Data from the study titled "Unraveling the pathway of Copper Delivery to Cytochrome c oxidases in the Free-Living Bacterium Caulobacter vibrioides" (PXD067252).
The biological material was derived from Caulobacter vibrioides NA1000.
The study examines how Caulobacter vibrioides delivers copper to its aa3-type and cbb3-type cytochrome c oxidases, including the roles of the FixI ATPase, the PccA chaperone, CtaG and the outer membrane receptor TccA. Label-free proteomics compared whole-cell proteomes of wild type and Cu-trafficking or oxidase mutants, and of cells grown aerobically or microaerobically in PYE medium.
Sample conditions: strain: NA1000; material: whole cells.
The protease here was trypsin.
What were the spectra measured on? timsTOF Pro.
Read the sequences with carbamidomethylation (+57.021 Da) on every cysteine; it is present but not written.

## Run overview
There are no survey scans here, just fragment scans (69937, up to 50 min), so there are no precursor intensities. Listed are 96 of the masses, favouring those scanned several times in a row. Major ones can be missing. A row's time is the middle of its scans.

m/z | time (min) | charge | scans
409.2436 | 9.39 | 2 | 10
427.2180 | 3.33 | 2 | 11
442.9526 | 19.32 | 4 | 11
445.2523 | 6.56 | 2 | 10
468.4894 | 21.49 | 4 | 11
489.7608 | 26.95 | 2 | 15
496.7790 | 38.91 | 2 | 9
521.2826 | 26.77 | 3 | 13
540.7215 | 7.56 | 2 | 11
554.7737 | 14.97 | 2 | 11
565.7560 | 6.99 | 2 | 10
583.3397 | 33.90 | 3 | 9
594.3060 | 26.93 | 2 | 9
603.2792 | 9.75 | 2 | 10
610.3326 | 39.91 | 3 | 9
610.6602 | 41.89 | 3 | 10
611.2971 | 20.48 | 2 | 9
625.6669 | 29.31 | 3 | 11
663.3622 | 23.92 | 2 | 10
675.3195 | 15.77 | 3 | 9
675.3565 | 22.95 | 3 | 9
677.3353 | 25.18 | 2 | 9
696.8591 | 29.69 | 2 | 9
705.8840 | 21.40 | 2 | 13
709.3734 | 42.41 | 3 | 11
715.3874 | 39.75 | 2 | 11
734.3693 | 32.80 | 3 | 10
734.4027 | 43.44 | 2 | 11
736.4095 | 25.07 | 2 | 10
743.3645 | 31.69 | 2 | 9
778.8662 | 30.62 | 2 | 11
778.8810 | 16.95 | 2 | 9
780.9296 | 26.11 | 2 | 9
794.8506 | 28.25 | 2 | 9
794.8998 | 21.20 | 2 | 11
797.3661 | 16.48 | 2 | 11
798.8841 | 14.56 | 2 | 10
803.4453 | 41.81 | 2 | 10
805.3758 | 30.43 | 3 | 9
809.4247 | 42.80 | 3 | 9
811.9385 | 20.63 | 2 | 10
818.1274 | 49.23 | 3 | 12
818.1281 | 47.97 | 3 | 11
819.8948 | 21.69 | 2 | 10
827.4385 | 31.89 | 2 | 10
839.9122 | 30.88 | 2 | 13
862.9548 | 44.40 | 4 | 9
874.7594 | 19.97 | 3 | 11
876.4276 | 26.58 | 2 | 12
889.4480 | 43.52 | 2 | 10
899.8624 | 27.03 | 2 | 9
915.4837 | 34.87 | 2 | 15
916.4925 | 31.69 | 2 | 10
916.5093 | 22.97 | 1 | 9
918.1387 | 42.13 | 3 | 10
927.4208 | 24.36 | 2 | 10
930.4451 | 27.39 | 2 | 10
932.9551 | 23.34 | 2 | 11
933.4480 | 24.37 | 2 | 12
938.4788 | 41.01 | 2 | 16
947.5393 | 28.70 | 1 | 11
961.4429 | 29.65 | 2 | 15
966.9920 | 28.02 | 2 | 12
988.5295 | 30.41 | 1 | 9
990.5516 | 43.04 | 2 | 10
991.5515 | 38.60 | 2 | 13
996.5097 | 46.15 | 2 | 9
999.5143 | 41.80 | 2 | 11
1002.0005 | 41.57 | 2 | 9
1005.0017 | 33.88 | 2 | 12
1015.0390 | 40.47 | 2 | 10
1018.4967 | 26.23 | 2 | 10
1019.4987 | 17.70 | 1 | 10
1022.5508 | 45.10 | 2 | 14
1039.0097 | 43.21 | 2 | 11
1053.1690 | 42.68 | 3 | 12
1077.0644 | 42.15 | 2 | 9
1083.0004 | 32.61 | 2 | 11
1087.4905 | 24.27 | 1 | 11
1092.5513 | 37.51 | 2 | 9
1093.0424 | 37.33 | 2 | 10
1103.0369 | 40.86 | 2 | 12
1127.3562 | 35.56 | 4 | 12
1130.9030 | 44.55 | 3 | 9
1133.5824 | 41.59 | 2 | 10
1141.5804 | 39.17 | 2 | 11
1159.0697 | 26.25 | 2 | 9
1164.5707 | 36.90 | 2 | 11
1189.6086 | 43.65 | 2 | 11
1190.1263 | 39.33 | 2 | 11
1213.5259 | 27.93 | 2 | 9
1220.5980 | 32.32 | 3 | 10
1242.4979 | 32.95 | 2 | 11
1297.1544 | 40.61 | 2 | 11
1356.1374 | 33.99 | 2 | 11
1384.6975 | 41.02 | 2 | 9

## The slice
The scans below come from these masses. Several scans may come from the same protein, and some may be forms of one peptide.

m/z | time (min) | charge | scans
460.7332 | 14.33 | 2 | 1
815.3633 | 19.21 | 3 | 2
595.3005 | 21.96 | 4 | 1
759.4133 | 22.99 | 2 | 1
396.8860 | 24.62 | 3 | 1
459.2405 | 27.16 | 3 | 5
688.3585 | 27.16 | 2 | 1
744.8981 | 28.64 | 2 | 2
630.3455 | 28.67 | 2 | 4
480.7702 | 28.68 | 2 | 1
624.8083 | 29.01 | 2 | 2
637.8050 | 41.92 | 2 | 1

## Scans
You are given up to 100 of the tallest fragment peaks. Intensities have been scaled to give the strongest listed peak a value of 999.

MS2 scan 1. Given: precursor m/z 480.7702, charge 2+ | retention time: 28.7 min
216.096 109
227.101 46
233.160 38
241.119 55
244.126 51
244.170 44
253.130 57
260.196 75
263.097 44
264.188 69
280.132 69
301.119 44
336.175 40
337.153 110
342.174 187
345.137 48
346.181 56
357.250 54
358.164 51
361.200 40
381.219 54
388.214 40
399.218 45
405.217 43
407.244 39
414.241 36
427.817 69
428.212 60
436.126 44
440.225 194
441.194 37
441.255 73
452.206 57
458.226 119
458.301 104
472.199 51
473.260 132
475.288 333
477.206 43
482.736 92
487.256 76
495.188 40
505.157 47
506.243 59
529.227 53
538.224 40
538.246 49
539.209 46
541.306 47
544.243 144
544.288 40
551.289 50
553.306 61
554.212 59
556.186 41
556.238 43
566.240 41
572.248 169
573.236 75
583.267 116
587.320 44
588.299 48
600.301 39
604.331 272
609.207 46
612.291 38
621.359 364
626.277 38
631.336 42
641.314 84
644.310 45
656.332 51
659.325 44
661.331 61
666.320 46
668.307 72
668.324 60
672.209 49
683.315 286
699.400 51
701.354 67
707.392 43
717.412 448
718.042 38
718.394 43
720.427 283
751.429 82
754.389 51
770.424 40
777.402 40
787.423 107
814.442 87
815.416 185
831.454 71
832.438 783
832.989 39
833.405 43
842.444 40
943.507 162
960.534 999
Peak annotations: 260.196 y2 +LK, 475.288 y4 +NT, 604.331 y5 +E, 717.412 y6 +L, 832.438 y7 +D, 244.126 b2 +KD, 600.301 b5 +LEN, 701.354 b6 +T, 814.442 b7 +L, 699.400 y6-H2O, 815.416 y7-NH3, 227.101 b2-NH3, 583.267 b5-NH3, 342.174 b6-H2O++, 960.534 precursor, 358.164 internal DLE, 458.226 internal LENT
Potential peptides: {"KDLENTLK": "firm, 99%"}

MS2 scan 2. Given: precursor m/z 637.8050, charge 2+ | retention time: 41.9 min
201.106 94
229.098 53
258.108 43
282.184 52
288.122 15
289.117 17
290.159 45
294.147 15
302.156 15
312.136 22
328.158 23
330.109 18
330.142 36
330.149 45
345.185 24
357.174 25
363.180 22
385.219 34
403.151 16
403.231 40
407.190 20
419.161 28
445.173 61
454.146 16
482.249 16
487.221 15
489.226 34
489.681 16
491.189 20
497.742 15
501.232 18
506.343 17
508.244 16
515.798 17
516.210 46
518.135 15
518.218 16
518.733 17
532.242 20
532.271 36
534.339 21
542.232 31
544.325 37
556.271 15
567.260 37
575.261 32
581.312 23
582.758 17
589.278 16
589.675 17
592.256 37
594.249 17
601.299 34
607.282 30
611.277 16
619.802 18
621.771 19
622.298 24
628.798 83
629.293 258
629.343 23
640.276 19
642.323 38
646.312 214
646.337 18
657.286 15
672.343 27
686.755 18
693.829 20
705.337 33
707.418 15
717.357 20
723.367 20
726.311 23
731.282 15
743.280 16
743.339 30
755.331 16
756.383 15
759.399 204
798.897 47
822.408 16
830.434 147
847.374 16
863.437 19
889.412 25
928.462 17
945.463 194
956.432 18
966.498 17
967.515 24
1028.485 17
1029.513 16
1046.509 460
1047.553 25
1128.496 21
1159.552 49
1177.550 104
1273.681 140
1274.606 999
Peak annotations: 403.231 y3 +QQK, 532.271 y4 +E, 646.312 y5 +N, 759.399 y6 +L, 830.434 y7 +A, 945.463 y8 +D, 1046.509 y9 +T, 1177.550 y10 +M, 589.278 y10++, 229.098 b2 +PM, 330.149 b3 +T, 445.173 b4 +D, 516.210 b5 +A, 629.293 b6 +L, 743.339 b7 +N, 1128.496 b10 +EQQ, 385.219 y3-H2O, 1028.485 y9-H2O, 1159.552 y10-H2O, 312.136 b3-H2O, 611.277 b6-H2O, 726.311 b7-NH3, 201.106 a2, 302.156 a3, 601.299 a6, 628.798 precursor-H2O++, 1274.606 precursor, 258.108 internal EQ, 357.174 internal LNE, 419.161 internal MTDA
Potential peptides: {"PMTDALNEQQK": "firm, 99%"}

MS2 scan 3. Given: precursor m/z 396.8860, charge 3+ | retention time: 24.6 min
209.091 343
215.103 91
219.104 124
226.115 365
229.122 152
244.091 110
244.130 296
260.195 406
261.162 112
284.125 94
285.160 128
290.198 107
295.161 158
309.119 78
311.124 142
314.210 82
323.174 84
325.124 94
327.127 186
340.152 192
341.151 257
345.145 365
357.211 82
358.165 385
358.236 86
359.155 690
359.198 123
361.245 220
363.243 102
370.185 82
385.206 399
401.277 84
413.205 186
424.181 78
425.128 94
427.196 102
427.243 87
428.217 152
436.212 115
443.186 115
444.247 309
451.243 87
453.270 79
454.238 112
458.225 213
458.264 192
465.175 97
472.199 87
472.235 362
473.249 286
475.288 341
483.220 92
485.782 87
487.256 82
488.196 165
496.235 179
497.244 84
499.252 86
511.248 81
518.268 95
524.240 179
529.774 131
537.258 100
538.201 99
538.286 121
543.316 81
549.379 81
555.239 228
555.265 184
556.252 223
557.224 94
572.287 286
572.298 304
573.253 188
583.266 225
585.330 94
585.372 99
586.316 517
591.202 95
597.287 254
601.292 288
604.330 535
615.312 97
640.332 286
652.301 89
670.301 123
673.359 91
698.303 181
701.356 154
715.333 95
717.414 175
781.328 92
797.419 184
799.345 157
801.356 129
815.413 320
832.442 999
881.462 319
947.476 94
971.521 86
Against scan 1, this peptide measures about 228.11 Da heavier. The peaks in common include scan 1's y2, y4, y5, y6 and y7. Moved by the same mass: that scan's b2 to 472.235 (b4 here).
Peak annotations: 260.195 y2 +LK, 361.245 y3 +T, 475.288 y4 +N, 604.330 y5 +E, 717.414 y6 +L, 832.442 y7 +D, 538.286 y9++ +DK, 357.211 b3 +LDK, 472.235 b4 +D, 585.330 b5 +L, 458.264 y4-NH3, 586.316 y5-H2O, 815.413 y7-NH3, 529.774 y9-NH3++, 444.247 a4, 359.155 internal DKD, 458.225 internal LENT
Potential peptides: {"LDKDLENTLK": "firm, 99%"}

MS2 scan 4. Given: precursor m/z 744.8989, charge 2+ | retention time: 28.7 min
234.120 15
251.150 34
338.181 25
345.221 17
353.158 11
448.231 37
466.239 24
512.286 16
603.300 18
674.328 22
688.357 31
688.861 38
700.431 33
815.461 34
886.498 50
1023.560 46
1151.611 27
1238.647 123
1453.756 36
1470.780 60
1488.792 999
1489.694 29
Peak annotations: 345.221 y3 +GIR, 700.431 y6 +LLE, 815.461 y7 +D, 886.498 y8 +A, 1023.560 y9 +H, 512.286 y9++, 1151.611 y10 +Q, 1238.647 y11 +S, 688.357 y12++ +H, 251.150 b2 +LH, 338.181 b3 +S, 466.239 b4 +Q, 603.300 b5 +H, 674.328 b6 +A, 448.231 b4-H2O, 1488.792 precursor, 353.158 internal HSQ, 688.861 y12++ iso1
Potential peptides: {"LHSQHADLLEGIR": "firm, 99%"}

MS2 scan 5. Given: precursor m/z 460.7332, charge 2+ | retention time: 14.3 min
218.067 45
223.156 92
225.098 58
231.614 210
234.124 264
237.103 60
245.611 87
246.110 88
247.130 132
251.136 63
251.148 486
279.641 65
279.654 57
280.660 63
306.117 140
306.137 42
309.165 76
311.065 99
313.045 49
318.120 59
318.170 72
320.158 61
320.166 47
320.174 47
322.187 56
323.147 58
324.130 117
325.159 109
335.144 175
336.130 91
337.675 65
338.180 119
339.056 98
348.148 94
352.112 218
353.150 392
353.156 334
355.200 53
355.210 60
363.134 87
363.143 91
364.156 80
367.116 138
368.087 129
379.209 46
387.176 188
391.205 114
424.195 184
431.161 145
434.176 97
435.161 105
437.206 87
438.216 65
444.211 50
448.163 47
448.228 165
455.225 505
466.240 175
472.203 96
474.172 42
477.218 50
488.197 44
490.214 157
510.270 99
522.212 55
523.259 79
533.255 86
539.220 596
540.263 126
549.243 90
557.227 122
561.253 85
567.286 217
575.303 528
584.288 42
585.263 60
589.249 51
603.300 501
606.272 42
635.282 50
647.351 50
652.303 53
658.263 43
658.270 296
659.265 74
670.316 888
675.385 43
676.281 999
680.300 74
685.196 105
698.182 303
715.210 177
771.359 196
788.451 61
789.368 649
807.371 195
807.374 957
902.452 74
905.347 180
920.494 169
Compared with scan 4, the neutral mass is about 568.33 Da lighter. Shared peaks include that scan's b2, b3, b4 and b5. Moved by the same mass: scan 4's y7 to 247.130 (y2 here), y8 to 318.170 (y3 here), y9 to 455.225 (y4 here), y11 to 670.316 (y6 here).
Peak annotations: 247.130 y2 +DL, 318.170 y3 +A, 455.225 y4 +H, 670.316 y6 +SQ, 807.374 y7 +H, 251.148 b2 +LH, 338.180 b3 +S, 466.240 b4 +Q, 603.300 b5 +H, 337.675 b6++ +A, 789.368 b7 +D, 437.206 y4-H2O, 652.303 y6-H2O, 320.174 b3-H2O, 448.228 b4-H2O, 771.359 b7-H2O, 223.156 a2, 575.303 a5, 324.130 internal HAD, 335.144 internal HSQ-H2O, 353.156 internal HSQ, 424.195 internal SQHA, 490.214 internal HSQH
Potential peptides: {"LHSQHADL": "firm, 99%"}

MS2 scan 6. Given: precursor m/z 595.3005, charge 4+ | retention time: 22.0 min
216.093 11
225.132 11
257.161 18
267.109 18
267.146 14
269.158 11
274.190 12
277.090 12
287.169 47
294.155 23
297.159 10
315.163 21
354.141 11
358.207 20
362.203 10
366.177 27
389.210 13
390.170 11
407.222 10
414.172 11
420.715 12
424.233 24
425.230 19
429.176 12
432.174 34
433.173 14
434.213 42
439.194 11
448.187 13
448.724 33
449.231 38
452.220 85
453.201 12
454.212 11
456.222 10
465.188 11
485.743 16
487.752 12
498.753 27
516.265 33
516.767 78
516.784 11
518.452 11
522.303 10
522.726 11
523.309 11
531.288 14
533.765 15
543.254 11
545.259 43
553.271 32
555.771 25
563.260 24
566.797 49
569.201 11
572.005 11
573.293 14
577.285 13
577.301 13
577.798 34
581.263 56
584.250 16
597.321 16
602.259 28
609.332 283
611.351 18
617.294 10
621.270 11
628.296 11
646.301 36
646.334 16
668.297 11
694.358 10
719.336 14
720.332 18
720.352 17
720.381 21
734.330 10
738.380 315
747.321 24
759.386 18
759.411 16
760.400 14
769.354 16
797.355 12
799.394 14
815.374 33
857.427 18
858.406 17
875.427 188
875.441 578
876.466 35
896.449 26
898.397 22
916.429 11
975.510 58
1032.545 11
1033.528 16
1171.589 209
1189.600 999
Peak annotations: no ion series assigned
Potential peptides: none found

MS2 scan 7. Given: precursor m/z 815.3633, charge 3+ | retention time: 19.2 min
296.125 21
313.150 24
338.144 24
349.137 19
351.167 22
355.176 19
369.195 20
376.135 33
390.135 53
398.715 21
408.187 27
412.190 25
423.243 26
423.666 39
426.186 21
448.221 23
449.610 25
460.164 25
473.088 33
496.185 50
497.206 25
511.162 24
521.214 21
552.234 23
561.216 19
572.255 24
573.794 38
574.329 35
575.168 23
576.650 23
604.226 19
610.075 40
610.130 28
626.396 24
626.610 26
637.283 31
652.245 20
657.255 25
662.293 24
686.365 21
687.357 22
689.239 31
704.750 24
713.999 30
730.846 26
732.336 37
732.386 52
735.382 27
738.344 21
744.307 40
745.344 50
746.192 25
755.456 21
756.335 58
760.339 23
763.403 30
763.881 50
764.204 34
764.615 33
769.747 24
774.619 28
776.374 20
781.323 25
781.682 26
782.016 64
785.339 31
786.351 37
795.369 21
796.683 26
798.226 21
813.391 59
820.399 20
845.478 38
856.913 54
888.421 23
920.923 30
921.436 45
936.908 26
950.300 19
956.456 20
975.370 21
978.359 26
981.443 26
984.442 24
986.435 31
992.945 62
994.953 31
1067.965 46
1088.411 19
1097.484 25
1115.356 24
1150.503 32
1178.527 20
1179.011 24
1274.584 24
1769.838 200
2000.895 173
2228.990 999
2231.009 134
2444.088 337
Peak annotations: 408.187 y3 +TCK, 732.386 y6 +RPA, 845.478 y7 +I, 423.243 y7++, 813.391 y15++, 856.913 y16++ +S, 1769.838 y17 +G, 920.923 y18++ +A, 2000.895 y19 +C, 2228.990 y21 +PM, 781.682 y22+++ +N, 313.150 b3 +TNP, 604.226 b5 +MC, 776.374 y14-NH3++, 296.125 b3-NH3, 426.186 b4-H2O, 657.255 b6-H2O, 2444.088 precursor, 782.016 y22+++ iso1
Potential peptides: {"TNPMCAGSGTGHQGQDIRPATCK": "good, 90%"}

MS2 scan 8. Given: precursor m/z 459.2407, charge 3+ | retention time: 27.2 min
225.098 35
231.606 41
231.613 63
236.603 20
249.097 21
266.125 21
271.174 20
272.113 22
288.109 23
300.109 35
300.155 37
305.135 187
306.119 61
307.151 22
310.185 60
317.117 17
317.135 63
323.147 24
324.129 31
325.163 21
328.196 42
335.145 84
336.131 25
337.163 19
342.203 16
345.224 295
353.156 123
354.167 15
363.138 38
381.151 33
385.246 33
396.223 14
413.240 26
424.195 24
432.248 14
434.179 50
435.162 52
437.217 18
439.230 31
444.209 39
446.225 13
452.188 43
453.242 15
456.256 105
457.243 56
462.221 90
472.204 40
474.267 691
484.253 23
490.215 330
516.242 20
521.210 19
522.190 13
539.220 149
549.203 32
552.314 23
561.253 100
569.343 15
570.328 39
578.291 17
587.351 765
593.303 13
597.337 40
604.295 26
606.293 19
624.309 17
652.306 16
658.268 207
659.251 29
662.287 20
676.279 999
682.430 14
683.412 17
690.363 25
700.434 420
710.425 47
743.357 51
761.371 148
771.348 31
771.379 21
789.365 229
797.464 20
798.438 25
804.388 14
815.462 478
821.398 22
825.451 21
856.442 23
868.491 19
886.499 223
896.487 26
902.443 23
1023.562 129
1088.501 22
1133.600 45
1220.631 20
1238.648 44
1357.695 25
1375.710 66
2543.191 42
Compared with scan 4, this peptide measures about 113.08 Da lighter. Shared peaks include that scan's y3, y6, y7, y8, y9 and y11. Shifted by that mass: scan 4's b3 to 225.098 (b2 here), b4 to 353.156 (b3 here), b5 to 490.215 (b4 here), b6 to 561.253 (b5 here).
Peak annotations: 345.224 y3 +GIR, 474.267 y4 +E, 587.351 y5 +L, 700.434 y6 +L, 815.462 y7 +D, 886.499 y8 +A, 1023.562 y9 +H, 1238.648 y11 +SQ, 225.098 b2 +HS, 353.156 b3 +Q, 490.215 b4 +H, 561.253 b5 +A, 676.279 b6 +D, 789.365 b7 +L, 902.443 b8 +L, 271.174 y2-NH3, 328.196 y3-NH3, 456.256 y4-H2O, 457.243 y4-NH3, 569.343 y5-H2O, 570.328 y5-NH3, 682.430 y6-H2O, 683.412 y6-NH3, 798.438 y7-NH3, 868.491 y8-H2O, 1133.600 y10-H2O, 1220.631 y11-H2O, 335.145 b3-H2O, 336.131 b3-NH3, 472.204 b4-H2O, 236.603 b4-H2O++, 658.268 b6-H2O, 659.251 b6-NH3, 771.348 b7-H2O, 325.163 a3, 462.221 a4, 761.371 a7, 1375.710 precursor, 266.125 internal QH, 300.155 internal ADL, 324.129 internal HAD, 337.163 internal QHA, 342.203 internal DLL, 413.240 internal ADLL, 424.195 internal SQHA, 437.217 internal HADL, 452.188 internal QHAD
Potential peptides: {"HSQHADLLEGIR": "firm, 99%"}

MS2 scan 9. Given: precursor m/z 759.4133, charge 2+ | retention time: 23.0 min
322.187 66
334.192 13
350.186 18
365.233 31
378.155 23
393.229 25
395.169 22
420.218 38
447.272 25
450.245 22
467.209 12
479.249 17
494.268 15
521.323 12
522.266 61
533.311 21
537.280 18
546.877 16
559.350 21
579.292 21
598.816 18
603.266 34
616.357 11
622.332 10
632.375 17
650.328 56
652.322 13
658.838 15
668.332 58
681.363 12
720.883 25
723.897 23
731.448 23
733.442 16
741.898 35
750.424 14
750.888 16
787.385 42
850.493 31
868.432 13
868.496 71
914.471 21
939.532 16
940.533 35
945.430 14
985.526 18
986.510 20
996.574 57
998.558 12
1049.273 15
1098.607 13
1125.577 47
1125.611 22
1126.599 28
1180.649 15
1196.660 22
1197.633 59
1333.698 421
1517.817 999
Peak annotations: 420.218 y4, 533.311 y5 +L, 632.375 y6 +V, 731.448 y7 +V, 868.496 y8 +H, 939.532 y9 +A, 996.574 y10 +G, 1125.611 y11 +Q[Deamidated], 1196.660 y12 +A, 598.816 y12++, 1333.698 y13 +H, 723.897 y14++ +L, 322.187 b3 +ALH, 393.229 b4 +A, 522.266 b5 +Q[Deamidated], 579.292 b6 +G, 650.328 b7 +A, 787.385 b8 +H, 985.526 b10 +VV, 1098.607 b11 +L, 850.493 y8-H2O, 658.838 y13-NH3++, 868.432 b9-H2O, 365.233 a4, 622.332 a7, 750.888 precursor-NH3++, 1517.817 precursor, 395.169 internal HAQ[Deamidated]G
Potential peptides: {"ALHAQ[Deamidated]GAHVVLSGTR": "firm, 99%"}

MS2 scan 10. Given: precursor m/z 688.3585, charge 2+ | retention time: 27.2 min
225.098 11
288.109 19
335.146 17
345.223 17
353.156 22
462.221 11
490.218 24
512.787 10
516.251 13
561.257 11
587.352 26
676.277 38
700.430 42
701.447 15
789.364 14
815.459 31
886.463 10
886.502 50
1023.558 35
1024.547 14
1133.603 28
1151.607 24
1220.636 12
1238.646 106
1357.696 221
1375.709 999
The same neutral mass as scan 8, at another charge and at about the same time. Recurring here: scan 8's b7, y3, y5, y6, y7, y8, y9 and y11.
Peak annotations: 345.223 y3 +GIR, 587.352 y5 +LE, 700.430 y6 +L, 815.459 y7 +D, 886.502 y8 +A, 1023.558 y9 +H, 1151.607 y10 +Q, 1238.646 y11 +S, 225.098 b2 +HS, 353.156 b3 +Q, 490.218 b4 +H, 561.257 b5 +A, 676.277 b6 +D, 789.364 b7 +L, 516.251 b9++ +LE, 1133.603 y10-H2O, 1220.636 y11-H2O, 335.146 b3-H2O, 462.221 a4, 1375.709 precursor
Potential peptides: {"HSQHADLLEGIR": "firm, 99%"}

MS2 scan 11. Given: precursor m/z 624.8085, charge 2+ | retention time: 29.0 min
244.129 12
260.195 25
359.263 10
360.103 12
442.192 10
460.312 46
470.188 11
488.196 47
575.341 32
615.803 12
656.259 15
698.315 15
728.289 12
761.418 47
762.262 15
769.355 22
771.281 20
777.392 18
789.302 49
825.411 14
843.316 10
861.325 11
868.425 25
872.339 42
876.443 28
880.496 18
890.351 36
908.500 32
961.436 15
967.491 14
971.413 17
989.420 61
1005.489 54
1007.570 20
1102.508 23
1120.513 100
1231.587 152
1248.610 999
Peak annotations: 260.195 y2 +IK, 359.263 y3 +V, 460.312 y4 +T, 575.341 y5 +D, 761.418 y6 +W, 876.443 y7 +D, 1005.489 y8 +E, 1120.513 y9 +D, 244.129 b2 +KD, 488.196 b4 +ED, 789.302 b6 +WD, 890.351 b7 +T, 989.420 b8 +V, 1102.508 b9 +I, 470.188 b4-H2O, 656.259 b5-H2O, 872.339 b7-H2O, 971.413 b8-H2O, 615.803 precursor-H2O++, 1248.610 precursor, 360.103 internal DED
Potential peptides: {"KDEDWDTVIK": "firm, 99%"}

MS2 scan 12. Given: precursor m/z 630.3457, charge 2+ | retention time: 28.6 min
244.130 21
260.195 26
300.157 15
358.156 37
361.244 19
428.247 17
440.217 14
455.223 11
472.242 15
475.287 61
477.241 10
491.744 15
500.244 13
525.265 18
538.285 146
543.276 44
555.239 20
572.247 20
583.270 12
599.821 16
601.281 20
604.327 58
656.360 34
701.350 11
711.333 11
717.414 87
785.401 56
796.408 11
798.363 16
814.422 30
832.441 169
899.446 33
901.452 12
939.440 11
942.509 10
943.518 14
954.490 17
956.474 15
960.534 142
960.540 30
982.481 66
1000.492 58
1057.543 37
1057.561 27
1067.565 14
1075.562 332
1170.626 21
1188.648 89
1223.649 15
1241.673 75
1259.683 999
Compared with scan 3, the neutral mass is about 71.04 Da heavier. Shared peaks include scan 3's y2, y3, y4, y5, y6, y7 and y9++. Moved by the same mass: scan 3's b3 to 428.247 (b4 here), b4 to 543.276 (b5 here), b5 to 656.360 (b6 here).
Peak annotations: 260.195 y2 +LK, 361.244 y3 +T, 475.287 y4 +N, 604.327 y5 +E, 717.414 y6 +L, 832.441 y7 +D, 960.534 y8 +K, 1075.562 y9 +D, 538.285 y9++, 1188.648 y10 +L, 300.157 b3 +ALD, 428.247 b4 +K, 543.276 b5 +D, 656.360 b6 +L, 785.401 b7 +E, 899.446 b8 +N, 1000.492 b9 +T, 814.422 y7-H2O, 1057.561 y9-H2O, 1170.626 y10-H2O, 525.265 b5-H2O, 982.481 b9-H2O, 491.744 b9-H2O++, 1259.683 precursor, 244.130 internal DK, 472.242 internal LDKD
Potential peptides: {"ALDKDLENTLK": "firm, 99%"}

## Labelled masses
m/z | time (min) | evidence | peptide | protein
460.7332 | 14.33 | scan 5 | LHSQHADL | atpA
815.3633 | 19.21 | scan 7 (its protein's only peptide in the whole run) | TNPMCAGSGTGHQGQDIRPATCK | ldpC (rests on one peptide)
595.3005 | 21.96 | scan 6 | unknown | -
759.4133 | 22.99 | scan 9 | ALHAQ[Deamidated]GAHVVLSGTR | 3-oxoacyl-[acyl-carrier-protein] reductase (A0A0H3C8Q3)
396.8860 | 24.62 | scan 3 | LDKDLENTLK | atpA
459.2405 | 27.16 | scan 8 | HSQHADLLEGIR | atpA
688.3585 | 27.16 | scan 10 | HSQHADLLEGIR | atpA
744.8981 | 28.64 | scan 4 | LHSQHADLLEGIR | atpA
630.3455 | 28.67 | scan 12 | ALDKDLENTLK | atpA
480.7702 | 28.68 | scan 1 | KDLENTLK | atpA
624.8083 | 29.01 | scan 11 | KDEDWDTVIK | 3-oxoacyl-[acyl-carrier-protein] reductase (A0A0H3C8Q3)
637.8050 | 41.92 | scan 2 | PMTDALNEQQK | 3-oxoacyl-[acyl-carrier-protein] reductase (A0A0H3C8Q3)

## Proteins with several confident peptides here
- Scans 1, 3, 4, 5, 8, 10 and 12: 6 peptides of ATP synthase subunit alpha (atpA, B8H5I2). These scans cover residues 473-485 and 489-499 of its 510 residues.
- Scans 2, 9 and 11: 3 peptides of 3-oxoacyl-[acyl-carrier-protein] reductase (CCNA_01747, A0A0H3C8Q3). These scans cover residues 25-39, 101-110 and 189-199 of its 246 residues.